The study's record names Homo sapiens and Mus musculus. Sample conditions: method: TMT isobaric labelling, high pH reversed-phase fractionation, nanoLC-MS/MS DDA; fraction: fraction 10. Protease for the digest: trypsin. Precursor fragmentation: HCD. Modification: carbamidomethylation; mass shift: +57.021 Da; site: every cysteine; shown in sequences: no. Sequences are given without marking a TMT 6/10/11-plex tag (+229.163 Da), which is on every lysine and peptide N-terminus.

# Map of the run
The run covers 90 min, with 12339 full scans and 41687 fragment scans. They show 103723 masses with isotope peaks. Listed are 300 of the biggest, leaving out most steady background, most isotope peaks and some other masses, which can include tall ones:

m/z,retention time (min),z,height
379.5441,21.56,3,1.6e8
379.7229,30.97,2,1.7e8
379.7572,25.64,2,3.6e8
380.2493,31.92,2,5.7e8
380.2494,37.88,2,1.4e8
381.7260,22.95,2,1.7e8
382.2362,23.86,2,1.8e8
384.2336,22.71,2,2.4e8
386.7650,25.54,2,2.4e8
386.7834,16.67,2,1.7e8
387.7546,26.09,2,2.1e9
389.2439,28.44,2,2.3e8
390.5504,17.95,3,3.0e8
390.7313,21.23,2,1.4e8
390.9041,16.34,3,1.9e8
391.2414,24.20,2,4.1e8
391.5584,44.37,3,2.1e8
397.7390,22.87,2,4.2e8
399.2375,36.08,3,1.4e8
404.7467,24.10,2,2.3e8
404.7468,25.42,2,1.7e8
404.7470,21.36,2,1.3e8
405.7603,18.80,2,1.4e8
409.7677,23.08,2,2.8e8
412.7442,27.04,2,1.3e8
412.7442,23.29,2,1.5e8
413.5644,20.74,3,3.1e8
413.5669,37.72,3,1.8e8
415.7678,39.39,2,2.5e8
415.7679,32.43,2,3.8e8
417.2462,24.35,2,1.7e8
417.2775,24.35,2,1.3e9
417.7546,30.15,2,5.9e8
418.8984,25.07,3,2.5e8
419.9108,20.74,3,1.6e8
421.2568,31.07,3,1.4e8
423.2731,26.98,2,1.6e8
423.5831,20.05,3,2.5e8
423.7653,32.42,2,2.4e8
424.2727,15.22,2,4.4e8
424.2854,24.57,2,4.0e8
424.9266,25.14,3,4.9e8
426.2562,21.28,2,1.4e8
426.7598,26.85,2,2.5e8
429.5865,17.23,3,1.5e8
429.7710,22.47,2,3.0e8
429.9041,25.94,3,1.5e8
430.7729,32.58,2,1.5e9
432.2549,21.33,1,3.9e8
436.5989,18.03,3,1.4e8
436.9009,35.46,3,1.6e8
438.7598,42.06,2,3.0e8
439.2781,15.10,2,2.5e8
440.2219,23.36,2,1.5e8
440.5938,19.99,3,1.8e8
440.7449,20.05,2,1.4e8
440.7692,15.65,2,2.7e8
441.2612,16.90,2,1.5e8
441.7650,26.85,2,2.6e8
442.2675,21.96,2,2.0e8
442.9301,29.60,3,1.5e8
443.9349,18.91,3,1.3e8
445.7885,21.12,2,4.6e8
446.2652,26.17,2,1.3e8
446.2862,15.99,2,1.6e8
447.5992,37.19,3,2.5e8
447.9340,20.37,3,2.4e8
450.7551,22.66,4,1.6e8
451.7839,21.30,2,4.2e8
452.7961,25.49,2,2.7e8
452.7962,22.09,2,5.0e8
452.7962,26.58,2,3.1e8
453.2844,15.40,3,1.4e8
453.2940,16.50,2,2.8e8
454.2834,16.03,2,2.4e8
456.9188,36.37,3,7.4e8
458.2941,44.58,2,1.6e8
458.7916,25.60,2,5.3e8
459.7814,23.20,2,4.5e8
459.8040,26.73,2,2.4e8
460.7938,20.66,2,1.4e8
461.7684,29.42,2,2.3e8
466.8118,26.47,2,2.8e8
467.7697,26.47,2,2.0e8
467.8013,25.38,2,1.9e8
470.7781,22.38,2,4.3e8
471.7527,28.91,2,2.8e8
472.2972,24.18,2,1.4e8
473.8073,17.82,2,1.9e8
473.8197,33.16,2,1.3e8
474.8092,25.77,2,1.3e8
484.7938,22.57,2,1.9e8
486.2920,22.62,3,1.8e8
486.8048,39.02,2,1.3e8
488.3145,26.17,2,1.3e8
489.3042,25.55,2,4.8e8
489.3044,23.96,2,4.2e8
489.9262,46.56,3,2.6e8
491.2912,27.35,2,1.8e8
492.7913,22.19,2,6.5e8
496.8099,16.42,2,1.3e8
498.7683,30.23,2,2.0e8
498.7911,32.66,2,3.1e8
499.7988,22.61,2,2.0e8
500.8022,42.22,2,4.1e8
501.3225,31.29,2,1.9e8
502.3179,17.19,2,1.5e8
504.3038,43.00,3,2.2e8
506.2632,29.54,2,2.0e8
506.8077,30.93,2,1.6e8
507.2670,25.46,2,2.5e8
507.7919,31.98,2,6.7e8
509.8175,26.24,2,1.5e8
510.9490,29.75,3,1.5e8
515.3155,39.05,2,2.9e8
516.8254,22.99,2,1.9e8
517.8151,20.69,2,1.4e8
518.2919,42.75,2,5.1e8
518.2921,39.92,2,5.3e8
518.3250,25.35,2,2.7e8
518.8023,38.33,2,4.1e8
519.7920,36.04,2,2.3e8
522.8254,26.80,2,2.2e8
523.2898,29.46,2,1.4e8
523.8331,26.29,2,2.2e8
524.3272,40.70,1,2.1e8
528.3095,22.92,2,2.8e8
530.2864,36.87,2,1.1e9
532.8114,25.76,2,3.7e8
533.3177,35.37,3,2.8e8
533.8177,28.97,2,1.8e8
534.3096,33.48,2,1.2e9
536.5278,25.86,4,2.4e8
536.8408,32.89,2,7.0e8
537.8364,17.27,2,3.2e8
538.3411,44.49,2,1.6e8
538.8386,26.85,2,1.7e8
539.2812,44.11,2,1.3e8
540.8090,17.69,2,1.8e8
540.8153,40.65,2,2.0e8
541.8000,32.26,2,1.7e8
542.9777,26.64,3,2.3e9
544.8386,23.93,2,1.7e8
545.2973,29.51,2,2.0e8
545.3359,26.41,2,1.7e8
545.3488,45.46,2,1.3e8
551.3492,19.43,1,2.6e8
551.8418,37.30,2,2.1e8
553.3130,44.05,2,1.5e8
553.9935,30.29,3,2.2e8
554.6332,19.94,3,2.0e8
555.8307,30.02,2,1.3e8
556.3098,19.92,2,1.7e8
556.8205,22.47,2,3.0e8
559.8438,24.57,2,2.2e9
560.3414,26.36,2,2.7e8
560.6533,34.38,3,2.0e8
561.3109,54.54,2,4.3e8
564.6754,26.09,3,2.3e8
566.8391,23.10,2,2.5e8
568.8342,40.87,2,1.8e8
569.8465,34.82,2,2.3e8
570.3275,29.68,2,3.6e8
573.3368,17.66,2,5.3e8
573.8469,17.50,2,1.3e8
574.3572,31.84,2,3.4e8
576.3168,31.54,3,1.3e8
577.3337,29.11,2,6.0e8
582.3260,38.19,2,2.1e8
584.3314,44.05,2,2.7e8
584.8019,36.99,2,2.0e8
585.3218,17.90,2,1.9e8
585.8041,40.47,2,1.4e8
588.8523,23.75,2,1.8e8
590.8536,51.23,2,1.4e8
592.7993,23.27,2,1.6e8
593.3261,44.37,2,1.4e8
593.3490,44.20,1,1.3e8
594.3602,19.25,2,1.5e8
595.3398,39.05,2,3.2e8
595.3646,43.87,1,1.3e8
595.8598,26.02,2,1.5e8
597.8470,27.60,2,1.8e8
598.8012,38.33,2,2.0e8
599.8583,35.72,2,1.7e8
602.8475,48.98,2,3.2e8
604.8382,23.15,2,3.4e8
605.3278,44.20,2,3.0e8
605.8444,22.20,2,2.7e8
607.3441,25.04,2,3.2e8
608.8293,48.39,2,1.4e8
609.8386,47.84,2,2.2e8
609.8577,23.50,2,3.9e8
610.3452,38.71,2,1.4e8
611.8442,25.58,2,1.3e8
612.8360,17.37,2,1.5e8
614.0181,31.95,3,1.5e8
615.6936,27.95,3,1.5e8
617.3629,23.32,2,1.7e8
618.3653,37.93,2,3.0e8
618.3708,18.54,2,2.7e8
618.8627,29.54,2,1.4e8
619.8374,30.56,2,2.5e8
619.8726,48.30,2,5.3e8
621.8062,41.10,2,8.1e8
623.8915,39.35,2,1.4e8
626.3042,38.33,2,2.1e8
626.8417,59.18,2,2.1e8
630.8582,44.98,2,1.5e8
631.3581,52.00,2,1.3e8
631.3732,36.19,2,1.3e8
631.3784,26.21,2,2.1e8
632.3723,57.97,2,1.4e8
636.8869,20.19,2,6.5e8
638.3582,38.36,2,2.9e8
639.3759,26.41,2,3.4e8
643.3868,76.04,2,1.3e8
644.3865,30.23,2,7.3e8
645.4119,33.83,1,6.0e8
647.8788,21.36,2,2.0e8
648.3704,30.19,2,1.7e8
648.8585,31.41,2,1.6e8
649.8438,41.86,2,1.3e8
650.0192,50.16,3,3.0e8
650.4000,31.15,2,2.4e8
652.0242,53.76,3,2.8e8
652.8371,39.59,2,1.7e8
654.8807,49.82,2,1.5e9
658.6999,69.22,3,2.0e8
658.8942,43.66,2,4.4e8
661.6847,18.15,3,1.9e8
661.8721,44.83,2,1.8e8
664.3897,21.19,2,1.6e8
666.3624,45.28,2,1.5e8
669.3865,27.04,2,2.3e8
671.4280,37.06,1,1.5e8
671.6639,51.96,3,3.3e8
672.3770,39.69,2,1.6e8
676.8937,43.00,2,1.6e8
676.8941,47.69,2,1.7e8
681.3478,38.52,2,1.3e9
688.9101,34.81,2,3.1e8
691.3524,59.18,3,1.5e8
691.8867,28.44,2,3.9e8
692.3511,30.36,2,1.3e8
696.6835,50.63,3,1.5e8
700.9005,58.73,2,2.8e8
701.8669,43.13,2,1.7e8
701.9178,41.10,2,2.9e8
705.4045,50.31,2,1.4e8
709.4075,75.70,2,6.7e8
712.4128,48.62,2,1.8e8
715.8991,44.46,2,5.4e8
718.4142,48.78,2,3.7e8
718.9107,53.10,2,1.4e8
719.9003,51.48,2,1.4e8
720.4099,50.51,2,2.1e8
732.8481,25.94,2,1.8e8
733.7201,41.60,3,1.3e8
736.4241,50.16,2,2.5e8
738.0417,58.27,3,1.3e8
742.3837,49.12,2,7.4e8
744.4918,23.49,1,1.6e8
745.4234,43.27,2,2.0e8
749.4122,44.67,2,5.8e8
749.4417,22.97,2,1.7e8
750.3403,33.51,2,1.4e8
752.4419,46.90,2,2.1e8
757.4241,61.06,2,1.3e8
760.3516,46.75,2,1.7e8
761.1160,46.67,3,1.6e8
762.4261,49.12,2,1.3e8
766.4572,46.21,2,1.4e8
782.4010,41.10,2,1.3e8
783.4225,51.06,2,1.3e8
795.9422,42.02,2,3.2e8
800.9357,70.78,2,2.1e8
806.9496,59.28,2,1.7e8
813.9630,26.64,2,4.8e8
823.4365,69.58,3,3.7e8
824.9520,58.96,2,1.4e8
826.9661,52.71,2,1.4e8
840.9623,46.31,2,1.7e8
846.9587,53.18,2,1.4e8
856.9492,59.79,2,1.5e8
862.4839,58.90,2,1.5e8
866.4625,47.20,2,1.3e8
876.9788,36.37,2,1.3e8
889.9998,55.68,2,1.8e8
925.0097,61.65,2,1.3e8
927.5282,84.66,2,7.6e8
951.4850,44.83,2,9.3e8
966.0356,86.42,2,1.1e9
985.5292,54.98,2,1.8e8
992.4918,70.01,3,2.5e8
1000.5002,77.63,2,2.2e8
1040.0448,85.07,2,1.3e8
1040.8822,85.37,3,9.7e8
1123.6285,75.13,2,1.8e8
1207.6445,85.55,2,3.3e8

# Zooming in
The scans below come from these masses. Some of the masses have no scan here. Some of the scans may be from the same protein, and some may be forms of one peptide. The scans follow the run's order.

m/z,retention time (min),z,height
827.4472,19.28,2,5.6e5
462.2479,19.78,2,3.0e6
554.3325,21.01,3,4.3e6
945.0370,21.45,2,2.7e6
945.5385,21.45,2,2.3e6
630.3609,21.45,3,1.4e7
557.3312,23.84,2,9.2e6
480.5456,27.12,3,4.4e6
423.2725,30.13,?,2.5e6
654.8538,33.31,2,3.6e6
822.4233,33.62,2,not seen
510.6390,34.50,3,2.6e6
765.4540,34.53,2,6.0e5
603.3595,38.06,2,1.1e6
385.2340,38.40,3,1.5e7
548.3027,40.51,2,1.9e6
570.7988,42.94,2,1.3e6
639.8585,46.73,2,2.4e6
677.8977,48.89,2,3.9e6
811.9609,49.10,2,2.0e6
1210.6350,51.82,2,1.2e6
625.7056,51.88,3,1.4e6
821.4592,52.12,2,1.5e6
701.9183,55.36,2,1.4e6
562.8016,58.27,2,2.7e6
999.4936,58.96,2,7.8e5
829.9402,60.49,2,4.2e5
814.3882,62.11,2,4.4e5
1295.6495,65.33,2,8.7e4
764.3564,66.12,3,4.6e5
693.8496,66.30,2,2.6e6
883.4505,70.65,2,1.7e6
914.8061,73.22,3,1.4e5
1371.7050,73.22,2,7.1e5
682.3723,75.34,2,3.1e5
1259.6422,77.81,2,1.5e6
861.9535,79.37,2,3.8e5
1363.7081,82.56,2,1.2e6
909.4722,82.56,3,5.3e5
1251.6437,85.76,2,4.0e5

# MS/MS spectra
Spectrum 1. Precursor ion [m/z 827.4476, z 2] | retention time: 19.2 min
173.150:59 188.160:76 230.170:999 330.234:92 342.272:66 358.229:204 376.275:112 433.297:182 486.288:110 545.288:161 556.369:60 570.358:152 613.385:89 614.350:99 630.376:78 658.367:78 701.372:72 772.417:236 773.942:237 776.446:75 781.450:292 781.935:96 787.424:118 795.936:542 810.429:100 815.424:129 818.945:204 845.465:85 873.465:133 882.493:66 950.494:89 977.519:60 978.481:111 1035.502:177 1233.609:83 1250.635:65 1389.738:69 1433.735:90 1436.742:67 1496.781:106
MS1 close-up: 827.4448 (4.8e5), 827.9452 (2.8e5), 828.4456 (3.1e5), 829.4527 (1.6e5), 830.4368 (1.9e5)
Annotated peaks: 230.170 = intact tag | 781.450 = y5 | 772.417 = b5 | 818.945 = precursor-NH3 2+ | 433.297 = y2 | 545.288 = b3 | 570.358 = y3 | 873.465 = b6 | 376.275 = y1 | 845.465 = a6 | 658.367 = b4 | 630.376 = a4 | 882.493 = y6
Candidate peptides:
#1 SNNLNTPNHGK, good, 90%
Source protein: Zinc finger protein 292 (Zfp292, Q9Z2U2)

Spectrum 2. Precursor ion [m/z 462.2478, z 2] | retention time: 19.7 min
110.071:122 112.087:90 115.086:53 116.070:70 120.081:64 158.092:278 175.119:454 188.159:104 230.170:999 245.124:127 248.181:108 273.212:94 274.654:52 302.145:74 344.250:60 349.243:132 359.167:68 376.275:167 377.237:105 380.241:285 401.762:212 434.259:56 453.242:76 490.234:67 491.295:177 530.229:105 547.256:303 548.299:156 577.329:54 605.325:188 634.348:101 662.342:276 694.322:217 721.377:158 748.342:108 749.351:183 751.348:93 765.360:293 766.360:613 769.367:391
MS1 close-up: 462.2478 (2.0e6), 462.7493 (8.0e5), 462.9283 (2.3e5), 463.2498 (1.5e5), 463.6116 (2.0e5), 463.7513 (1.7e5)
Annotated peaks: 230.170 = intact tag | 175.119 = y1 | 547.256 = y7 | 158.092 = y1-NH3 | 662.342 = b6 | 605.325 = b5 | 548.299 = b4 | 349.243 = a1 | 245.124 = y2-NH3 | 530.229 = y7-NH3 | 377.237 = b1 | 634.348 = a6 | 112.087 = imm. R-NH3 | 453.242 = precursor-H2O 2+ | 302.145 = y3-NH3 | 359.167 = y4-NH3 | 490.234 = y6 | 120.081 = imm. F | 434.259 = b2 | 577.329 = a5
Candidate peptides:
#1 FGGGGGSR, firm, 99%
Source protein: Extracellular sulfatase Sulf-2 (Sulf2, Q8CFG0)

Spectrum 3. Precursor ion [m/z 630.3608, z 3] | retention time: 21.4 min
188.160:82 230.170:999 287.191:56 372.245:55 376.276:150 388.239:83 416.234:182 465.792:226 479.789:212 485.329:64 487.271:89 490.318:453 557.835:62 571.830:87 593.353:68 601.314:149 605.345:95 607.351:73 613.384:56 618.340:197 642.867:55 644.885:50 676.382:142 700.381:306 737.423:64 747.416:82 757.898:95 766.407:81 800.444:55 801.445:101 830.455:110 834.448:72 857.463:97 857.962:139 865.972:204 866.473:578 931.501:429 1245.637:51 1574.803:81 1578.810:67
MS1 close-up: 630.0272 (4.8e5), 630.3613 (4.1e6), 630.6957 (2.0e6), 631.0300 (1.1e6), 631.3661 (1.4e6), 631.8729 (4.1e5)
Annotated peaks: 230.170 = intact tag | 490.318 = y2 | 931.501 = y7 | 700.381 = b10 2+ | 479.789 = b5 2+ | 416.234 = b2 | 376.276 = y1 | 601.314 = b4 | 676.382 = y4 | 605.345 = y3 | 487.271 = b3 | 571.830 = b7 2+ | 388.239 = a2 | 747.416 = y5 | 607.351 = b8 2+ | 834.448 = y6 | 737.423 = y10 2+ | 287.191 = b1 | 613.384 = int. KPSA | 642.867 = b9 2+ | 644.885 = y8 2+
Candidate peptides:
#1 GEANKPSAADNK, firm, 99%
Source protein: Microtubule-associated protein 6 (Map6, Q7TSJ2)

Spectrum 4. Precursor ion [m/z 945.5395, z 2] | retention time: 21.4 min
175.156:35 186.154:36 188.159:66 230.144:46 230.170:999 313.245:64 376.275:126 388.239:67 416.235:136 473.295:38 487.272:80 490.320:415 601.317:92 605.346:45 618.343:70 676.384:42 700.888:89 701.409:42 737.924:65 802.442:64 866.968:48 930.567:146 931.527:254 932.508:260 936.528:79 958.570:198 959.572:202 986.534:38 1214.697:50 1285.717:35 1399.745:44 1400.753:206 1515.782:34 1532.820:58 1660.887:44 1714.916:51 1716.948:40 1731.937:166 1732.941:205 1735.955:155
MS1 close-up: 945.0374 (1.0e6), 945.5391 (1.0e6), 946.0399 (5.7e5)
Annotated peaks: 230.170 = intact tag | 490.320 = y2 | 959.572 = b5 isotope | 958.570 = b5 | 416.235 = b2 | 376.275 = y1 | 601.317 = b4 | 487.272 = b3 | 936.528 = precursor-NH3 2+ | 388.239 = a2 | 605.346 = y3 | 676.384 = y4 | 473.295 = y2-NH3
Candidate peptides:
#1 GEANKPSAADNK via the M+1 peak, firm, 99%
Source protein: Microtubule-associated protein 6 (Map6, Q7TSJ2)

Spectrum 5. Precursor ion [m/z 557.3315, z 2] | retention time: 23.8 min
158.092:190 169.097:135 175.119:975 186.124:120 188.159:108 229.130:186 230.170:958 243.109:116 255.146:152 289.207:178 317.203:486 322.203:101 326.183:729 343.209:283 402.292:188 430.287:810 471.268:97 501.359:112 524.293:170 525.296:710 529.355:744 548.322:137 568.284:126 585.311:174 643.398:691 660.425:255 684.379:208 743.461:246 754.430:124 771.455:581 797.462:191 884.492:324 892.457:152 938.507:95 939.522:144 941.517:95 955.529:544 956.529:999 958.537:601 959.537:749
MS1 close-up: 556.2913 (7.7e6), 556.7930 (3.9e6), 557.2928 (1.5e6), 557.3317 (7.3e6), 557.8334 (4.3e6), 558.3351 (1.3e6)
Annotated peaks: 175.119 = y1 | 230.170 = intact tag | 430.287 = b2 | 326.183 = y3-NH3 | 643.398 = b5 | 771.455 = b7 | 317.203 = b1 | 343.209 = y3 | 743.461 = a7 | 684.379 = y8 | 797.462 = y9 | 158.092 = y1-NH3 | 402.292 = a2 | 229.130 = y2-NH3 | 289.207 = a1 | 548.322 = precursor-H2O 2+ | 169.097 = int. PA | 471.268 = y5
Candidate peptides:
#1 SLAAAAGPAR, firm, 98%
Source protein: G-rich sequence factor 1 (Grsf1, Q8C5Q4)

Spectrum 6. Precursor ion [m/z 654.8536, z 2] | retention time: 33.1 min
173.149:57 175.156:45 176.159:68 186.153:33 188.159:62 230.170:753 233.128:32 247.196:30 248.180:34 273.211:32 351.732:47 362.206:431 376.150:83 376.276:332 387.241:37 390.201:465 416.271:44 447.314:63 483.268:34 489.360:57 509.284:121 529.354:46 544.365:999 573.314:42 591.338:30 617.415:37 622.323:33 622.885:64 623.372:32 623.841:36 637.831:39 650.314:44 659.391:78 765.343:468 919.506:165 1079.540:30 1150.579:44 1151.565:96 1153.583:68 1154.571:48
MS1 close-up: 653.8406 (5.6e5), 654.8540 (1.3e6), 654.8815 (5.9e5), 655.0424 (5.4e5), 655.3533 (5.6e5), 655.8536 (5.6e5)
Annotated peaks: 544.365 = y3 | 230.170 = intact tag | 765.343 = b4 | 390.201 = b1 | 362.206 = a1 | 376.276 = y1 | 919.506 = y6 | 376.150 = int. PYD | 659.391 = y4 | 447.314 = y2 | 650.314 = b3 | 622.323 = a3
Candidate peptides:
#1 CPYDPAK, firm, 99%
Source protein: Semaphorin-4C (Sema4c, Q64151)

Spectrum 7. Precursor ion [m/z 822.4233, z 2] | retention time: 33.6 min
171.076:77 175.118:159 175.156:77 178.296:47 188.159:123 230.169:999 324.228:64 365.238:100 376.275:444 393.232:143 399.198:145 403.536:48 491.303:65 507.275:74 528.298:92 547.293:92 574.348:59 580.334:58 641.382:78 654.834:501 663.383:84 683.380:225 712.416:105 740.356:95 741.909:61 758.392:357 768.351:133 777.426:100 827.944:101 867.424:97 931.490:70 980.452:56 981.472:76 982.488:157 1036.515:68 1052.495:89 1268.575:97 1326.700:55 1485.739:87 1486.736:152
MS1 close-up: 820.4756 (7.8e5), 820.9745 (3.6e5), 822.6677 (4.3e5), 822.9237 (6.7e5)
Annotated peaks: 230.169 = intact tag | 376.275 = y1 | 393.232 = b1 | 768.351 = b4 | 365.238 = a1 | 777.426 = y5 | 867.424 = b5 | 1268.575 = b9 | 740.356 = a4 | 1052.495 = b7 | 663.383 = y4 | 981.472 = b6 | 507.275 = b2 | 1036.515 = y7 | 491.303 = y2 | 574.348 = y3-H2O | 580.334 = a3
Candidate peptides:
#1 YNTCVNATDK, firm, 99%
Source protein: Poly [ADP-ribose] polymerase tankyrase-1 (Tnks, Q6PFX9)

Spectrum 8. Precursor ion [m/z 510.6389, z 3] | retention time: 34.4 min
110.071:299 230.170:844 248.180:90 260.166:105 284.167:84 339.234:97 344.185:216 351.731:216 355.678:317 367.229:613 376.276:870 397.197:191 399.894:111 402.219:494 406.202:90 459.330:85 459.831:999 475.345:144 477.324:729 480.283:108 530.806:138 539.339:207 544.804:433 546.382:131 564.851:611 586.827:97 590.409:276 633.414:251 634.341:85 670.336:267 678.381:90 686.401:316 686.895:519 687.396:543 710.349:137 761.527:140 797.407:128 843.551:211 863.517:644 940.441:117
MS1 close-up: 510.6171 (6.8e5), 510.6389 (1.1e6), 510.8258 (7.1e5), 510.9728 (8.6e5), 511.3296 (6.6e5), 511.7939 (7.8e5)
Annotated peaks: 376.276 = y1 | 230.170 = intact tag | 564.851 = y8 2+ | 402.219 = b2 | 670.336 = b4-NH3 | 633.414 = y4 | 344.185 = b4 2+ | 843.551 = y6 | 475.345 = y2 | 546.382 = y3
Candidate peptides:
#1 GDERPLSAVK, firm, 99%
Source protein: Bromodomain-containing protein 8 (Brd8, Q8R3B7)

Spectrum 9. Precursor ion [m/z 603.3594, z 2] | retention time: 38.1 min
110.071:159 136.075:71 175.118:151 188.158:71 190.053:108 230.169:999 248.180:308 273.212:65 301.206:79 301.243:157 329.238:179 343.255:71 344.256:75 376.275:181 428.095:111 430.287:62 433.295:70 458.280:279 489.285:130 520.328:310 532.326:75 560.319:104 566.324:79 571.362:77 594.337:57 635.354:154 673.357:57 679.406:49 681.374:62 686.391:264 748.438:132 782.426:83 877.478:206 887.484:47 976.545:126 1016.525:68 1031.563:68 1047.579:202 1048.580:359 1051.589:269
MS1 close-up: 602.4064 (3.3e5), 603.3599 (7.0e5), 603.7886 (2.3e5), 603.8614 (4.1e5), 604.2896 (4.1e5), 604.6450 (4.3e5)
Annotated peaks: 230.169 = intact tag | 520.328 = y3 | 458.280 = b2 | 686.391 = b4 | 877.478 = y6 | 376.275 = y1 | 329.238 = b1 | 301.243 = a1 | 635.354 = y4 | 748.438 = y5 | 571.362 = b3 | 433.295 = y2 | 430.287 = a2
Candidate peptides:
#1 VEIDSGK, firm, 99%
Source protein: Bridge-like lipid transfer protein family member 1 (Bltp1, A2AAE1)

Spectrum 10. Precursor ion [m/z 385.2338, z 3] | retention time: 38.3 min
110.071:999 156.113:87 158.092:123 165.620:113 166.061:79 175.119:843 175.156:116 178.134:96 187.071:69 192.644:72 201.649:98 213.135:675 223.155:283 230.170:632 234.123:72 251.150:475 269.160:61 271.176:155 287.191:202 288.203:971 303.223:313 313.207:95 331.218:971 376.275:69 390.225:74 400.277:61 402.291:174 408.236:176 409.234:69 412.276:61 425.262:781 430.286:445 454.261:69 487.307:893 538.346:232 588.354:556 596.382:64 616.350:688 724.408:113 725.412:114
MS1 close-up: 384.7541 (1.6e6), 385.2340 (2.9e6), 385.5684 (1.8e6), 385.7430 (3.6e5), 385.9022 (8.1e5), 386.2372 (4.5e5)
Annotated peaks: 110.071 = imm. H | 288.203 = y2 | 487.307 = b3 | 175.119 = y1 | 425.262 = y3 | 213.135 = y3 2+ | 230.170 = intact tag | 251.150 = int. HL | 430.286 = b2 | 223.155 = int. HL-CO | 408.236 = y3-NH3 | 402.291 = a2 | 271.176 = y2-NH3 | 158.092 = y1-NH3 | 724.408 = y6 | 412.276 = b2-H2O
Candidate peptides:
#1 SLGLEHLR, tentative, 50%
#2 SLGELHLR, tentative, 45%
The peaks leave doubt about the order of one residue pair.
Source protein: Poly [ADP-ribose] polymerase tankyrase-1 (Tnks, Q6PFX9), if the peptide is right

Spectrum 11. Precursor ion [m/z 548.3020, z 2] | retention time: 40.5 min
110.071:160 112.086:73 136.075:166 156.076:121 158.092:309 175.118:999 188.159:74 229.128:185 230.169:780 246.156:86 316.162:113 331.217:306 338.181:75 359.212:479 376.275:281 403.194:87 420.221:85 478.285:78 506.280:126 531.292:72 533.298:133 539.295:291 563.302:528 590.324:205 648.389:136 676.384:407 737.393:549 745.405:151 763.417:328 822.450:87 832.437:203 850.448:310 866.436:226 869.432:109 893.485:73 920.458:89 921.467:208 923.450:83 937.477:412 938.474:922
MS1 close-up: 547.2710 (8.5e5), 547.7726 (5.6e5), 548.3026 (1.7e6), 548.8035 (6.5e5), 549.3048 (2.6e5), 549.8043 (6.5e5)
Annotated peaks: 175.118 = y1 | 230.169 = intact tag | 737.393 = y7 | 563.302 = b3 | 359.212 = b1 | 676.384 = b4 | 763.417 = b5 | 850.448 = b6 | 158.092 = y1-NH3 | 331.217 = a1 | 539.295 = precursor-H2O 2+ | 590.324 = y6 | 832.437 = b6-H2O | 229.128 = y2-NH3 | 745.405 = b5-H2O | 648.389 = a4 | 533.298 = y5 | 506.280 = b2 | 316.162 = y3-NH3 | 403.194 = y4-NH3 | 822.450 = a6 | 246.156 = y2 | 420.221 = y4 | 478.285 = a2 | 112.086 = imm. R-NH3
Candidate peptides:
#1 EFGLSSAR, firm, 99%
Source protein: Phosphatidylinositol N-acetylglucosaminyltransferase subunit H (Pigh, Q5M9N4)

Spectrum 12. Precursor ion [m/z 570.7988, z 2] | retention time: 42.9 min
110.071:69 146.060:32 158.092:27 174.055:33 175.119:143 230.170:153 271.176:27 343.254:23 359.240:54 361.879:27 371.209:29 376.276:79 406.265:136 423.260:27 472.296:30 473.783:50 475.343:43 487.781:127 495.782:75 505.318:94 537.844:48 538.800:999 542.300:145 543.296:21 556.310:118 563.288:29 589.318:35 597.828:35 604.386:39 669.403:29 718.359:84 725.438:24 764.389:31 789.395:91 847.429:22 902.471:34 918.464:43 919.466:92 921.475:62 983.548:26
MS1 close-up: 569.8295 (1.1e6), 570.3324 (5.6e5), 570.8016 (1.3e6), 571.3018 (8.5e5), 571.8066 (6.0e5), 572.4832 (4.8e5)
Annotated peaks: 538.800 = precursor-CH4SO 2+ | 230.170 = intact tag | 175.119 = y1 | 789.395 = b5-CH4SO | 718.359 = b4-CH4SO | 359.240 = y3 | 589.318 = b3-CH4SO | 764.389 = y6 | 158.092 = y1-NH3 | 271.176 = y2-NH3
Candidate peptides:
#1 M(+15.99)FEEALR, tentative, 60%
Source protein: DNA replication licensing factor MCM4 (Mcm4, P49717), if the peptide is right

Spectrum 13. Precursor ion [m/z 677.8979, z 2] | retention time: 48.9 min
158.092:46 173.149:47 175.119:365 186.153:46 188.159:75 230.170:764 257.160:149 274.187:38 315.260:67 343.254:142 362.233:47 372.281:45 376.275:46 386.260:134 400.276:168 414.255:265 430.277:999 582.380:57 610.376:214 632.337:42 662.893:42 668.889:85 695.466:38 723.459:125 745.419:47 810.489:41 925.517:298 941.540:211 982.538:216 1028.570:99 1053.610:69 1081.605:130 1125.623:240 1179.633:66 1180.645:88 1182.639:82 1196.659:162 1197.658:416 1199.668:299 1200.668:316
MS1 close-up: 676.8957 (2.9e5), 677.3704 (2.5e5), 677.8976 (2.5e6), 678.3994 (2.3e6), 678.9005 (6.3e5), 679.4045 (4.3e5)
Annotated peaks: 430.277 = y4 | 230.170 = intact tag | 175.119 = y1 | 925.517 = b7 | 414.255 = b2 | 982.538 = b8 | 610.376 = b4 | 941.540 = y9 | 257.160 = y2-NH3 | 386.260 = a2 | 1081.605 = b9 | 723.459 = b5 | 1028.570 = y10 | 668.889 = precursor-H2O 2+ | 1053.610 = a9 | 582.380 = a4 | 745.419 = y7 | 158.092 = y1-NH3 | 632.337 = y6 | 810.489 = b6 | 274.187 = y2 | 695.466 = a5
Candidate peptides:
#1 PSPVLSDGVVR, firm, 99%
Source protein: G-rich sequence factor 1 (Grsf1, Q8C5Q4)

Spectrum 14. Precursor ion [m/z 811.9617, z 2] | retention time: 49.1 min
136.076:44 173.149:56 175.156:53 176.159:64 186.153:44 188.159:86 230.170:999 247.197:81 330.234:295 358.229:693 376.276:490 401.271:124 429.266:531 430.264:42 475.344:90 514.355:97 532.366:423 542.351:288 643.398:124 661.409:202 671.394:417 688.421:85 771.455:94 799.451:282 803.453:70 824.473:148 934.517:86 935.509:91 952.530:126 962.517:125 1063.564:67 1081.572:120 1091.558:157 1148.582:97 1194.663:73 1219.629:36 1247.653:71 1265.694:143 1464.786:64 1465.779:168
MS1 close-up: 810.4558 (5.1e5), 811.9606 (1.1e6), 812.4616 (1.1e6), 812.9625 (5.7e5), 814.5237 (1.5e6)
Annotated peaks: 230.170 = intact tag | 358.229 = b1 | 429.266 = b2 | 376.276 = y1 | 532.366 = y3 | 671.394 = b4 | 330.234 = a1 | 542.351 = b3 | 799.451 = b5 | 661.409 = y4 | 1091.558 = b7 | 824.473 = y5 | 1265.694 = y9 | 952.530 = y6 | 962.517 = b6 | 401.271 = a2 | 643.398 = y4-H2O | 1081.572 = y7 | 514.355 = a3 | 1148.582 = b8 | 771.455 = a5 | 935.509 = y6-NH3 | 475.344 = y2 | 934.517 = y6-H2O | 1194.663 = y8 | 1247.653 = b9 | 803.453 = precursor-NH3 2+ | 1063.564 = y7-H2O | 136.076 = imm. Y
Candidate peptides:
#1 QALEQYEGVK, firm, 99%
Source protein: Switch-associated protein 70 (Swap70, Q6A028)

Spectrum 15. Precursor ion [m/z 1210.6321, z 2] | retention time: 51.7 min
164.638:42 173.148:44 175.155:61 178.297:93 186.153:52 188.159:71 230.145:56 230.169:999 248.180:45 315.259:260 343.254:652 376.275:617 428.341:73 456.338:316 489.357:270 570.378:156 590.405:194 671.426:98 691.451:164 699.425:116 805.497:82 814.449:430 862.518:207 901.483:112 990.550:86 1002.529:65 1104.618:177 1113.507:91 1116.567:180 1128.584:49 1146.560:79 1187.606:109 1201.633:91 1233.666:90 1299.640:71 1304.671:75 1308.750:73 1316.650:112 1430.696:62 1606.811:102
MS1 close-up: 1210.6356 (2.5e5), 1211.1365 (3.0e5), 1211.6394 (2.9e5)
Annotated peaks: 230.169 = intact tag | 343.254 = b1 | 376.275 = y1 | 814.449 = b5 | 456.338 = b2 | 489.357 = y2 | 315.259 = a1 | 862.518 = y6 | 590.405 = y3 | 1116.567 = b8 | 1104.618 = y8 | 691.451 = y4 | 570.378 = b3 | 699.425 = b4 | 1316.650 = b10 | 901.483 = b6 | 1187.606 = b9 | 1606.811 = y13 | 671.426 = a4 | 1201.633 = precursor-H2O 2+ | 1233.666 = y9 | 805.497 = y5 | 428.341 = a2 | 1299.640 = b10-NH3 | 1002.529 = b7 | 1430.696 = b11
Candidate peptides:
#1 LINEDSTNAENQGNTTLK, firm, 99%
Source protein: Zinc finger protein 292 (Zfp292, Q9Z2U2)

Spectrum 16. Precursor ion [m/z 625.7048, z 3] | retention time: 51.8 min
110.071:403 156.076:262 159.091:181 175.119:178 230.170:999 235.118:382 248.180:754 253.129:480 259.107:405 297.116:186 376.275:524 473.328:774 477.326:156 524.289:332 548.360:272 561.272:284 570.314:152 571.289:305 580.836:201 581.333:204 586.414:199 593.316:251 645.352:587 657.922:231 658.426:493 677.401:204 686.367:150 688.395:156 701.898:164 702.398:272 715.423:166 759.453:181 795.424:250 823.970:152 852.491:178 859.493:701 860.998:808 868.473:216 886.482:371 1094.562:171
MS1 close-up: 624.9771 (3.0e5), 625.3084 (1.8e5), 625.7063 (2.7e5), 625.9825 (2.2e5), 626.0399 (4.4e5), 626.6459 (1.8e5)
Annotated peaks: 230.170 = intact tag | 473.328 = y2 | 645.352 = b7 2+ | 376.275 = y1 | 524.289 = b5 2+ | 561.272 = b3 | 702.398 = b8 2+ isotope | 657.922 = y7 2+ | 581.333 = b6 2+ isotope | 580.836 = b6 2+ | 586.414 = y3 | 715.423 = int. DKEI | 701.898 = b8 2+
Candidate peptides:
#1 ESDKEIELPK, firm, 99%
Source protein: G-rich sequence factor 1 (Grsf1, Q8C5Q4)

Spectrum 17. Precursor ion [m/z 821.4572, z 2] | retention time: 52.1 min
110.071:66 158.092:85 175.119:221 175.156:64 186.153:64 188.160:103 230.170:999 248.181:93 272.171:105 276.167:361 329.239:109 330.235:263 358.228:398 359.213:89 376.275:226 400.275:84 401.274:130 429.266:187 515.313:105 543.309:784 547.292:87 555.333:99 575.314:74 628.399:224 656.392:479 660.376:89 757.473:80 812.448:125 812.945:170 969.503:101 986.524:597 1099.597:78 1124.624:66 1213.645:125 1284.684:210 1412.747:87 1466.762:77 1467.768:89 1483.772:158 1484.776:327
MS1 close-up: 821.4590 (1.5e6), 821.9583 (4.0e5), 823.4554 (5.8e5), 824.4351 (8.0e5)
Annotated peaks: 230.170 = intact tag | 543.309 = b3 | 986.524 = y9 | 656.392 = b4 | 358.228 = b1 | 276.167 = y2 | 330.235 = a1 | 628.399 = a4 | 175.119 = y1 | 1284.684 = y12 | 429.266 = b2 | 812.945 = precursor-NH3 2+ | 401.274 = a2 | 1213.645 = y11 | 812.448 = precursor-H2O 2+ | 515.313 = a3 | 969.503 = y9-NH3 | 158.092 = y1-NH3 | 575.314 = y5 | 1124.624 = b9
Candidate peptides:
#1 QANIPLSNGLETR, firm, 99%
Source protein: Zinc finger protein 292 (Zfp292, Q9Z2U2)

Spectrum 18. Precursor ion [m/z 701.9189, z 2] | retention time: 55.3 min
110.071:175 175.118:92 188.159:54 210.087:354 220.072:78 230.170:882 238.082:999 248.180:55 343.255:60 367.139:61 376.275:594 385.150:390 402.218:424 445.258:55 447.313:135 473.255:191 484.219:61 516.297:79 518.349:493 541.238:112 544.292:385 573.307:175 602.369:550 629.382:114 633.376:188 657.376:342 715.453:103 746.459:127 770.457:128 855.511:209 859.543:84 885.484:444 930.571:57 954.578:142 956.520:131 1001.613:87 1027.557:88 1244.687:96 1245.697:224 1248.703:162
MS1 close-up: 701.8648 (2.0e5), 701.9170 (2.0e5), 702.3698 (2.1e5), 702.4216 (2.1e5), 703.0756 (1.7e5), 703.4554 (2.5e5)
Annotated peaks: 230.170 = intact tag | 376.275 = y1 | 518.349 = y3 | 885.484 = b7 | 402.218 = b2 | 544.292 = b4 | 657.376 = b5 | 473.255 = b3 | 633.376 = y4 | 447.313 = y2 | 956.520 = b8 | 770.457 = b6 | 746.459 = y5 | 629.382 = a5 | 1027.557 = b9 | 1001.613 = y8 | 859.543 = y6 | 516.297 = a4 | 445.258 = a3
Candidate peptides:
#1 GDAALLDAAK, firm, 99%
Source protein: Poly [ADP-ribose] polymerase tankyrase-1 (Tnks, Q6PFX9) (or a close relative)

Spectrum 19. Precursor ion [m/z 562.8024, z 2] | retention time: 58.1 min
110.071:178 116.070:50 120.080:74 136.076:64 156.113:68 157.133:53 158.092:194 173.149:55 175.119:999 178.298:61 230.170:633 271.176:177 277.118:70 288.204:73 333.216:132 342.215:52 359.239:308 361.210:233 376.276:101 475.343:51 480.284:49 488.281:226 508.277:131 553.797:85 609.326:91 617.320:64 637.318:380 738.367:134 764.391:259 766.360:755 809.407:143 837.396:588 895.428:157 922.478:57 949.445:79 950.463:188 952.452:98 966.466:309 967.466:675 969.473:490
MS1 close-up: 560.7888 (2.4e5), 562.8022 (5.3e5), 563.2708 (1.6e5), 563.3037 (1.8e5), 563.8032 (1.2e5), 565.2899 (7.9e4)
Annotated peaks: 175.119 = y1 | 766.360 = b4 | 230.170 = intact tag | 837.396 = b5 | 637.318 = b3 | 359.239 = y3 | 764.391 = y6 | 361.210 = b1 | 488.281 = y4 | 158.092 = y1-NH3 | 271.176 = y2-NH3 | 809.407 = a5 | 738.367 = a4 | 333.216 = a1 | 508.277 = b2 | 609.326 = a3 | 553.797 = precursor-H2O 2+ | 120.080 = imm. F | 288.204 = y2 | 277.118 = int. FE | 617.320 = y5 | 342.215 = y3-NH3 | 480.284 = a2
Candidate peptides:
#1 MFEEALR, firm, 99%
Source protein: DNA replication licensing factor MCM4 (Mcm4, P49717)

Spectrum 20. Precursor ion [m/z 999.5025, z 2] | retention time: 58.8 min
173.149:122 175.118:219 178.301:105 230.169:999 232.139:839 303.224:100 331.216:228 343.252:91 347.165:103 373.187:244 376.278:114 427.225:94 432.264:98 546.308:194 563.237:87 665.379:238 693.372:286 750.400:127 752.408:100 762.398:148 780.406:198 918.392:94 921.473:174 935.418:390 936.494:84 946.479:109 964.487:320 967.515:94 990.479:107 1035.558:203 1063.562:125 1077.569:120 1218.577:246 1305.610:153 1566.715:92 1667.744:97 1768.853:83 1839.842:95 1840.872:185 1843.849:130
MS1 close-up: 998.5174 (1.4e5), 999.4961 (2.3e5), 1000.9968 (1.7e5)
Annotated peaks: 230.169 = intact tag | 232.139 = y2 | 935.418 = y8 | 964.487 = b8 | 693.372 = b5 | 1218.577 = y11 | 373.187 = int. PFQ | 665.379 = a5 | 331.216 = b1 | 175.118 = y1 | 1035.558 = a9 | 780.406 = b6 | 546.308 = b4 | 1305.610 = y12 | 762.398 = b6-H2O | 1063.562 = b9 | 946.479 = b8-H2O | 990.479 = precursor-H2O 2+ | 347.165 = y3 | 303.224 = a1 | 752.408 = a6 | 432.264 = b2 | 1667.744 = y16 | 918.392 = y8-NH3 | 1566.715 = y15 | 563.237 = y5 | 936.494 = a8
Candidate peptides:
#1 TTGGFSPSVPFQSEDGR, good, 90%
Source protein: Bridge-like lipid transfer protein family member 1 (Bltp1, A2AAE1)

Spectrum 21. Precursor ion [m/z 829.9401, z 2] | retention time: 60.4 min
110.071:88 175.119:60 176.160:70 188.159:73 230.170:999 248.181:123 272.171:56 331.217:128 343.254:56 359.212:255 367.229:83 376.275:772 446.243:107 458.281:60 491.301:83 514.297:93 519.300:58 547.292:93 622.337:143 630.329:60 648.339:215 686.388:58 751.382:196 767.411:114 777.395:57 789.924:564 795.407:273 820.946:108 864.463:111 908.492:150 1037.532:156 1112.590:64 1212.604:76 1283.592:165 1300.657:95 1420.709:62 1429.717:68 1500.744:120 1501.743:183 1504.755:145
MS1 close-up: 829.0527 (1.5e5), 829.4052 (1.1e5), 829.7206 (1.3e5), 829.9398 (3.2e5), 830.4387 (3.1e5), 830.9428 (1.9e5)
Annotated peaks: 230.170 = intact tag | 376.275 = y1 | 795.407 = b5 | 359.212 = b1 | 648.339 = b4 | 751.382 = y4 | 1283.592 = b9 | 1037.532 = b7 | 908.492 = b6 | 622.337 = y3 | 331.217 = a1 | 767.411 = a5 | 864.463 = y5 | 446.243 = b2 | 1300.657 = y9 | 547.292 = b3 | 491.301 = y2 | 1112.590 = y7 | 630.329 = b4-H2O | 519.300 = a3 | 777.395 = b5-H2O
Candidate peptides:
#1 ESTTFIEMDK, firm, 99%
Source protein: Phosphatidylinositol N-acetylglucosaminyltransferase subunit H (Pigh, Q5M9N4)

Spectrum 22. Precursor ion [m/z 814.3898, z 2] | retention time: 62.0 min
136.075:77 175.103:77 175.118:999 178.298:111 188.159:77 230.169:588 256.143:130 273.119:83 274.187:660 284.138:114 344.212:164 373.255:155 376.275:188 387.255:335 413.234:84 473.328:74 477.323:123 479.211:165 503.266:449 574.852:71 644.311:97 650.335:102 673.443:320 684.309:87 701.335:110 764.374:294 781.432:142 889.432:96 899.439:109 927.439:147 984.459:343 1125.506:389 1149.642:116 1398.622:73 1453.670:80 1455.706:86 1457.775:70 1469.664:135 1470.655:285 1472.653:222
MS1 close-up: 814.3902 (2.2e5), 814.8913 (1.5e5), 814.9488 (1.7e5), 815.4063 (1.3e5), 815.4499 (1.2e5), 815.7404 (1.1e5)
Annotated peaks: 175.118 = y1 | 230.169 = intact tag | 503.266 = b3 | 1125.506 = y9 | 984.459 = b7 | 764.374 = b5 | 927.439 = b6 | 256.143 = int. PW-CO | 284.138 = int. PW | 701.335 = y6 | 899.439 = a6 | 650.335 = b4 | 644.311 = y5 | 684.309 = y6-NH3 | 273.119 = y2-NH3 | 1453.670 = b11 | 136.075 = imm. Y
Candidate peptides:
#1 GTDFNYGPWADR, firm, 99%
Source protein: Bridge-like lipid transfer protein family member 1 (Bltp1, A2AAE1)

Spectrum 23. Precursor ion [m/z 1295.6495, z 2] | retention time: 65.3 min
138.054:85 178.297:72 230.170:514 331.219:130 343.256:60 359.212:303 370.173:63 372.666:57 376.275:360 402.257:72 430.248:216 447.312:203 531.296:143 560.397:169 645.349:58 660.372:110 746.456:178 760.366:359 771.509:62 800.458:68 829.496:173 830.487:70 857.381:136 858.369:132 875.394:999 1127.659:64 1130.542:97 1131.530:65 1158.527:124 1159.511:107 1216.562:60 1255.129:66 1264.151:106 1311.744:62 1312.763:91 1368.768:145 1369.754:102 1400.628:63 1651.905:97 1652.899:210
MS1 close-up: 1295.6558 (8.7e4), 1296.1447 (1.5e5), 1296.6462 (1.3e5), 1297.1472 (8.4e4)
Annotated peaks: 875.394 = b6 | 230.170 = intact tag | 376.275 = y1 | 760.366 = b5 | 359.212 = b1 | 430.248 = b2 | 447.312 = y2 | 746.456 = y5 | 829.496 = y6-CH4SO | 560.397 = y3 | 1368.768 = y12-CH4SO | 531.296 = b3 | 857.381 = b6-H2O | 858.369 = b6-NH3 | 331.219 = a1 | 1158.527 = b8 | 1651.905 = y14-CH4SO | 402.257 = a2 | 1127.659 = y9-CH4SO | 370.173 = int. PSGQ | 1311.744 = y11-CH4SO
Candidate peptides:
#1 EATNDDPWGPSGQLM(+15.99)GEIAK, firm, 99%
Source protein: Clathrin interactor 1 (Clint1, Q99KN9)

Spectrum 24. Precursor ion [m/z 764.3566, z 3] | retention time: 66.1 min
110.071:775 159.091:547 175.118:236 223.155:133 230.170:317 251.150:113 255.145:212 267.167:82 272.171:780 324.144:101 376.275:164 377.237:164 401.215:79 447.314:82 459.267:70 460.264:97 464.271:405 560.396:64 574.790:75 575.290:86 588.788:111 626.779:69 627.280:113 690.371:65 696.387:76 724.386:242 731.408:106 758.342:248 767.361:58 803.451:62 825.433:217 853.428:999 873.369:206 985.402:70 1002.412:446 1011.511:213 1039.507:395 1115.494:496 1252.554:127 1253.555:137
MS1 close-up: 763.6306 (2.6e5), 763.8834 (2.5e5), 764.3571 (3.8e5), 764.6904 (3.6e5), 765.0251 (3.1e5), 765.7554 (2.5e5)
Annotated peaks: 853.428 = b5 | 272.171 = y2 | 110.071 = imm. H | 159.091 = imm. W | 1115.494 = y9 | 1002.412 = y8 | 464.271 = b2 | 1039.507 = b6 | 230.170 = intact tag | 758.342 = y6 | 724.386 = b4 | 175.118 = y1 | 825.433 = a5 | 1011.511 = a6 | 255.145 = y2-NH3 | 873.369 = y7 | 377.237 = b1 | 1253.555 = y10 isotope | 223.155 = int. HL-CO | 1252.554 = y10 | 251.150 = int. HL | 588.788 = b7 2+ | 324.144 = int. WH | 401.215 = y3 | 696.387 = a4 | 626.779 = y10 2+ | 767.361 = b10 2+
Candidate peptides:
#1 FSPYEWHLEDNNEEPR, firm, 99%
Source protein: Glutamate receptor 3 (Gria3, Q9Z2W9)

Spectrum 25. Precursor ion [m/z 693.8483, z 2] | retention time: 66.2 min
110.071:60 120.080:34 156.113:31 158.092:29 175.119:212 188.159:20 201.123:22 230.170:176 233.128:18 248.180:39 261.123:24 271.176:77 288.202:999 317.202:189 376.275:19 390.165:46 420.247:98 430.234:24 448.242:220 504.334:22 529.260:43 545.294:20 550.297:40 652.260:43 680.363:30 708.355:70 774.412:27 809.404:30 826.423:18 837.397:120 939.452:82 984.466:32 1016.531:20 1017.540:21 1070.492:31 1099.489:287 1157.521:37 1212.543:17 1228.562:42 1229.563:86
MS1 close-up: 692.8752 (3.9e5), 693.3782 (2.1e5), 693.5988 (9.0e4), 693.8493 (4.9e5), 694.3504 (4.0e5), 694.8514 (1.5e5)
Annotated peaks: 288.202 = y2 | 1099.489 = b7 | 448.242 = b2 | 175.119 = y1 | 317.202 = b1 | 230.170 = intact tag | 837.397 = b5 | 420.247 = a2 | 939.452 = y7 | 271.176 = y2-NH3 | 708.355 = b4 | 390.165 = int. PYE | 652.260 = int. PYEFD | 550.297 = y4 | 120.080 = imm. F | 984.466 = b6 | 1070.492 = y8 | 809.404 = a5 | 680.363 = a4 | 158.092 = y1-NH3 | 430.234 = b2-H2O | 261.123 = int. PY | 545.294 = b3 | 233.128 = int. PY-CO
Candidate peptides:
#1 SMPYEFDIR, firm, 99%
Source protein: Extracellular sulfatase Sulf-2 (Sulf2, Q8CFG0)

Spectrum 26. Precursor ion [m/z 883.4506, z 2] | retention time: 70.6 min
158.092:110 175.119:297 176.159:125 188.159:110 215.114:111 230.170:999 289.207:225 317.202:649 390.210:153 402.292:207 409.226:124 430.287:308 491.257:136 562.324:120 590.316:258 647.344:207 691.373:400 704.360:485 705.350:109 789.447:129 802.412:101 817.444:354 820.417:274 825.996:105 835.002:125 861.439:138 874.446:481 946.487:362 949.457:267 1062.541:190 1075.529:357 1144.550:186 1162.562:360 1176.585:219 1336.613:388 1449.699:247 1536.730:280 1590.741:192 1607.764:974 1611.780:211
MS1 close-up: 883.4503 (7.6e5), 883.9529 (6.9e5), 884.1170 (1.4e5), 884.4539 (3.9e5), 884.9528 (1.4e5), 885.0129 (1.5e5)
Annotated peaks: 230.170 = intact tag | 317.202 = b1 | 704.360 = b4 | 874.446 = precursor-H2O 2+ | 691.373 = y7 | 1336.613 = y12 | 946.487 = b6 | 1162.562 = b8 | 1075.529 = b7 | 817.444 = b5 | 430.287 = b2 | 175.119 = y1 | 820.417 = y8 | 949.457 = y9 | 590.316 = b3 | 1449.699 = y13 | 289.207 = a1 | 1176.585 = y11 | 402.292 = a2 | 1062.541 = y10 | 1144.550 = b8-H2O | 390.210 = y4 | 491.257 = y5 | 789.447 = a5 | 562.324 = a3 | 215.114 = y2-NH3 | 158.092 = y1-NH3 | 802.412 = y8-H2O
Candidate peptides:
#1 SLCNLEESITSAGR, firm, 99%
Source protein: Protein FAM98B (Fam98b, Q80VD1)

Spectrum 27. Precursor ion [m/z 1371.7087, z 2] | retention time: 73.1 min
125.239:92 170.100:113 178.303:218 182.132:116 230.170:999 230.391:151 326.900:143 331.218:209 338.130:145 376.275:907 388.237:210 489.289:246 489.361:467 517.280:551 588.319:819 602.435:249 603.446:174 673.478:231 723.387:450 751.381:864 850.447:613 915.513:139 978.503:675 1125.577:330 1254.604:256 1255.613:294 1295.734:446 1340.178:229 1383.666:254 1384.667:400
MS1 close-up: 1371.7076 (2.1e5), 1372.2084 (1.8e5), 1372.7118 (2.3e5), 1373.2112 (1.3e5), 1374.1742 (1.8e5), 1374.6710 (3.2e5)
Annotated peaks: 230.170 = intact tag | 376.275 = y1 | 751.381 = b5 | 588.319 = b4 | 978.503 = b7 | 850.447 = b6 | 517.280 = b3 | 489.361 = y2 | 723.387 = a5 | 1384.667 = b10 isotope | 1125.577 = b8 | 1255.613 = b9 isotope | 1254.604 = b9 | 1383.666 = b10 | 602.435 = y3 | 489.289 = a3 | 673.478 = y4 | 388.237 = b2 | 331.218 = b1
Candidate peptides:
#1 TGEAYVQFEEPEM(+15.99)ANQALLK, firm, 99%
Source protein: G-rich sequence factor 1 (Grsf1, Q8C5Q4)

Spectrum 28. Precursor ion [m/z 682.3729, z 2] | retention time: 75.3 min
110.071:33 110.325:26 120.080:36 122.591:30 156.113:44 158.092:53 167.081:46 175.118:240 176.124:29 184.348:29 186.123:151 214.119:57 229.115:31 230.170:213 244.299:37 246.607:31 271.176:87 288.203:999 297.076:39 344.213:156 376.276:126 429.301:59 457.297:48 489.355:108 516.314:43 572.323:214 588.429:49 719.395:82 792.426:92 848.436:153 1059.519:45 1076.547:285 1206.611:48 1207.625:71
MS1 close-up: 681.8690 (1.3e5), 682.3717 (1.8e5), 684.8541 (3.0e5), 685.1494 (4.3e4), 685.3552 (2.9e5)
Annotated peaks: 288.203 = y2 | 1076.547 = b7 | 175.118 = y1 | 572.323 = b3 | 230.170 = intact tag | 344.213 = b1 | 848.436 = b5 | 792.426 = y6 | 271.176 = y2-NH3 | 719.395 = b4 | 429.301 = a2 | 158.092 = y1-NH3 | 457.297 = b2 | 1059.519 = b7-NH3 | 516.314 = y4 | 120.080 = imm. F | 176.124 = y1 isotope
Candidate peptides:
#1 NIDFELDIR, firm, 99%
Source protein: Bridge-like lipid transfer protein family member 1 (Bltp1, A2AAE1)

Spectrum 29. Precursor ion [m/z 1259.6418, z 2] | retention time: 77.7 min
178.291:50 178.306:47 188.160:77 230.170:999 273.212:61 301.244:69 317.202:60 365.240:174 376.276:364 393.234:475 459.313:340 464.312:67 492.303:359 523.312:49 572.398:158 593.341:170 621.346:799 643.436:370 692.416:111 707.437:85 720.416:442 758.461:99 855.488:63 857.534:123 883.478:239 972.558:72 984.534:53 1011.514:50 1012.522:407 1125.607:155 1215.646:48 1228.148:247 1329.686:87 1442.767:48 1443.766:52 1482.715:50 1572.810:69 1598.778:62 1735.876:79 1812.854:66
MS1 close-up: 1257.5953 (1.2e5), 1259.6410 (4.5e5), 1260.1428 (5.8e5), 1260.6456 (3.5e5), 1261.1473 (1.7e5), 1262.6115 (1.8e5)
Annotated peaks: 230.170 = intact tag | 621.346 = b3 | 393.234 = b1 | 720.416 = b4 | 1012.522 = b6 | 643.436 = y4-CH4SO | 376.276 = y1 | 492.303 = b2 | 459.313 = y2-CH4SO | 883.478 = b5 | 365.240 = a1 | 572.398 = y3-CH4SO | 1125.607 = b7 | 857.534 = y6-CH4SO | 692.416 = a4 | 758.461 = y5-CH4SO | 1329.686 = y10-CH4SO | 707.437 = y4 | 972.558 = y7-CH4SO | 464.312 = a2 | 855.488 = a5 | 1443.766 = y11-CH4SO isotope | 523.312 = y2 | 1215.646 = y9-CH4SO | 1442.767 = y11-CH4SO
Candidate peptides:
#1 YVEVYEINNEDVDALM(+15.99)K, firm, 99%
Source protein: G-rich sequence factor 1 (Grsf1, Q8C5Q4)

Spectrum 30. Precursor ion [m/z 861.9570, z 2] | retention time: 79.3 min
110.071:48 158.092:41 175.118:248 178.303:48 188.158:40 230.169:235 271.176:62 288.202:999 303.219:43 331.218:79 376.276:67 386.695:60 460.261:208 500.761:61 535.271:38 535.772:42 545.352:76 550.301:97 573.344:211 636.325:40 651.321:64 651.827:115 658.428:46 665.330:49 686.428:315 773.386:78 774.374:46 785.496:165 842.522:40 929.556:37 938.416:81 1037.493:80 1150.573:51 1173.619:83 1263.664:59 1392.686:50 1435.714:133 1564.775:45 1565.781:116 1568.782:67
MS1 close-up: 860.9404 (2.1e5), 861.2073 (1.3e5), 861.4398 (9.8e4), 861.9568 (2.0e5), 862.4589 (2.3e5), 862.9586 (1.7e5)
Annotated peaks: 288.202 = y2 | 686.428 = b4 | 175.118 = y1 | 230.169 = intact tag | 573.344 = b3 | 460.261 = b2 | 785.496 = b5 | 1435.714 = b11 | 550.301 = y4 | 1173.619 = b9 | 938.416 = y8 | 1037.493 = y9 | 331.218 = b1 | 545.352 = a3 | 271.176 = y2-NH3 | 1263.664 = y11 | 1150.573 = y10 | 1392.686 = y12 | 665.330 = y5 | 658.428 = a4 | 303.219 = a1 | 158.092 = y1-NH3 | 842.522 = b6 | 929.556 = b7
Candidate peptides:
#1 TELLVGSEDFDIR, firm, 99%
Source protein: BBSome complex member BBS2 (Bbs2, Q9CWF6)

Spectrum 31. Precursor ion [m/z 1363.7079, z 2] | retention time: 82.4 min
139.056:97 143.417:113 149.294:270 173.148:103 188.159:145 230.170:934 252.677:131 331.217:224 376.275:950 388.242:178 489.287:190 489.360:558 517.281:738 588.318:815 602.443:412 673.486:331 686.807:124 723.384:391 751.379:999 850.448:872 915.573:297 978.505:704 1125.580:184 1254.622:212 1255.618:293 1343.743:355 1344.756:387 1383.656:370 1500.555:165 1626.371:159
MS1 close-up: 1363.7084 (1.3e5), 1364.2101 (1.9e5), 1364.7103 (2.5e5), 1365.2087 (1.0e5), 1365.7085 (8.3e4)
Compared with scan 27, the neutral mass is about 16.00 Da lighter. Recurring here: scan 27's b7, b8, b9, b10, y1, y2, y3 and y4.
Annotated peaks: 751.379 = b5 | 376.275 = y1 | 230.170 = intact tag | 850.448 = b6 | 588.318 = b4 | 517.281 = b3 | 978.505 = b7 | 489.360 = y2 | 602.443 = y3 | 723.384 = a5 | 1344.756 = y10 isotope | 1383.656 = b10 | 1343.743 = y10 | 673.486 = y4 | 915.573 = y6 | 1255.618 = b9 isotope | 331.217 = b1 | 1254.622 = b9 | 489.287 = a3 | 1125.580 = b8 | 388.242 = b2
Candidate peptides:
#1 TGEAYVQFEEPEMANQALLK, firm, 99%
Source protein: G-rich sequence factor 1 (Grsf1, Q8C5Q4)

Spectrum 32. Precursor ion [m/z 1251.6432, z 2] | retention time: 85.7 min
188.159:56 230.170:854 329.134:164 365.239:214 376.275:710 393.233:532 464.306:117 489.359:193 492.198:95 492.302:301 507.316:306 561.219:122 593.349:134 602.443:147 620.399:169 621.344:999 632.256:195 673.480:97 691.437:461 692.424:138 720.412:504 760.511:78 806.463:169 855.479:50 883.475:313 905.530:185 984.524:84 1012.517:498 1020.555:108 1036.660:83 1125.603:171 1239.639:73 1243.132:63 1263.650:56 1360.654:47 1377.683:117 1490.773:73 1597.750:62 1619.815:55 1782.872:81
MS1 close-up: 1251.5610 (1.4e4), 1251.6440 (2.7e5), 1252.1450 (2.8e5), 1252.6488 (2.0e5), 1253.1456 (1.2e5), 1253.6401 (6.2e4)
Relative to scan 29, the neutral mass is about 16.00 Da lighter. The peaks in common include scan 29's b1, b2, b3, b4, b5, b6, b7 and y1. Shifted by that mass: that scan's y2 to 507.316, y4 to 691.437.
Annotated peaks: 621.344 = b3 | 230.170 = intact tag | 376.275 = y1 | 393.233 = b1 | 720.412 = b4 | 1012.517 = b6 | 691.437 = y4 | 883.475 = b5 | 507.316 = y2 | 492.302 = b2 | 365.239 = a1 | 905.530 = y6 | 1125.603 = b7 | 620.399 = y3 | 806.463 = y5 | 593.349 = a3 | 464.306 = a2 | 1377.683 = y10 | 1020.555 = y7 | 984.524 = a6 | 1782.872 = y13 | 1239.639 = b8 | 1490.773 = y11 | 1243.132 = precursor-NH3 2+ | 1597.750 = b11 | 1263.650 = y9 | 1619.815 = y12 | 855.479 = a5 | 1360.654 = y10-NH3
Candidate peptides:
#1 YVEVYEINNEDVDALMK, firm, 99%
Source protein: G-rich sequence factor 1 (Grsf1, Q8C5Q4)

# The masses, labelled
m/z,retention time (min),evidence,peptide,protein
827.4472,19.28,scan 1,SNNLNTPNHGK,Zfp292
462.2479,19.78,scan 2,FGGGGGSR,Sulf2
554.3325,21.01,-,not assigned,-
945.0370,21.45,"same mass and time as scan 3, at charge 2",GEANKPSAADNK,Map6
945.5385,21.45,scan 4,GEANKPSAADNK via the M+1 peak,Map6
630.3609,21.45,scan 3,GEANKPSAADNK,Map6
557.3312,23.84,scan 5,SLAAAAGPAR,Grsf1
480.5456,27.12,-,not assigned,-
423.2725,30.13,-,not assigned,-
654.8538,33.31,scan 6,CPYDPAK,Sema4c
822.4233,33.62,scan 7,YNTCVNATDK,Tnks
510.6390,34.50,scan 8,GDERPLSAVK,Brd8
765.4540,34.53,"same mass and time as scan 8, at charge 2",GDERPLSAVK,Brd8
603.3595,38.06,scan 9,VEIDSGK,Bltp1
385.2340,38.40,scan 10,SLGLEHLR (only a guess),"Tnks, if the peptide is right"
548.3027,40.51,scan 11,EFGLSSAR,Pigh
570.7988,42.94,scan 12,M(+15.99)FEEALR (uncertain),"Mcm4, if the peptide is right"
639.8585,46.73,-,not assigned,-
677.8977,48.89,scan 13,PSPVLSDGVVR,Grsf1
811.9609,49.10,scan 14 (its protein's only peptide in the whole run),QALEQYEGVK,Swap70 (rests on one peptide)
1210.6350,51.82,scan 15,LINEDSTNAENQGNTTLK,Zfp292
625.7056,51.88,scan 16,ESDKEIELPK,Grsf1
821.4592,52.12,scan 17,QANIPLSNGLETR,Zfp292
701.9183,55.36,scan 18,GDAALLDAAK,Tnks (or a close relative)
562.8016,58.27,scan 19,MFEEALR,Mcm4
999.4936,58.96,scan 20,TTGGFSPSVPFQSEDGR,Bltp1
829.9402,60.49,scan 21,ESTTFIEMDK,Pigh
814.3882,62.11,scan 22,GTDFNYGPWADR,Bltp1
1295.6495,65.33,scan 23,EATNDDPWGPSGQLM(+15.99)GEIAK,Clint1
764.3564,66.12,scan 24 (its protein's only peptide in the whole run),FSPYEWHLEDNNEEPR,Gria3 (rests on one peptide)
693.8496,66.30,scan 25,SMPYEFDIR,Sulf2
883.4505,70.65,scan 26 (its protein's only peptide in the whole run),SLCNLEESITSAGR,Fam98b (rests on one peptide)
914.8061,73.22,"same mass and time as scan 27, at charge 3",TGEAYVQFEEPEM(+15.99)ANQALLK,Grsf1
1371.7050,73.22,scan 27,TGEAYVQFEEPEM(+15.99)ANQALLK,Grsf1
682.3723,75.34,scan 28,NIDFELDIR,Bltp1
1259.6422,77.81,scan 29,YVEVYEINNEDVDALM(+15.99)K,Grsf1
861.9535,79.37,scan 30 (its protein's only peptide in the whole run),TELLVGSEDFDIR,Bbs2 (rests on one peptide)
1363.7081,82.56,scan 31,TGEAYVQFEEPEMANQALLK,Grsf1
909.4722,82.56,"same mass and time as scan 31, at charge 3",TGEAYVQFEEPEMANQALLK,Grsf1
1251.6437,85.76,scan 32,YVEVYEINNEDVDALMK,Grsf1

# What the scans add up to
- Scans 1, 15 and 17: 3 peptides of Zinc finger protein 292 (Zfp292, Q9Z2U2). These scans cover residues 902-914, 1129-1139 and 2467-2484 of its 2698 residues.
- Scans 2 and 25: 2 peptides of Extracellular sulfatase Sulf-2 (Sulf2, Q8CFG0). These scans cover residues 332-340 and 483-490 of its 875 residues.
- Scans 5, 13, 16, 27, 29, 31 and 32: 5 peptides of G-rich sequence factor 1 (Grsf1, Q8C5Q4). These scans cover residues 105-114, 220-236, 242-252, 289-308 and 372-381 of its 479 residues.
- Scans 7 and 18: 2 peptides of Poly [ADP-ribose] polymerase tankyrase-1 (Tnks, Q6PFX9). These scans cover residues 796-805 and 885-894 of its 1320 residues. 1 of the peptides could also come from a close relative. Scan 10 may belong here too.
- Scans 9, 20, 22 and 28: 4 peptides of Bridge-like lipid transfer protein family member 1 (Bltp1, A2AAE1). These scans cover residues 338-349, 3701-3717 and 3788-3803 of its 5005 residues.
- Scans 11 and 21: 2 peptides of Phosphatidylinositol N-acetylglucosaminyltransferase subunit H (Pigh, Q5M9N4). These scans cover residues 28-35 and 109-118 of its 188 residues.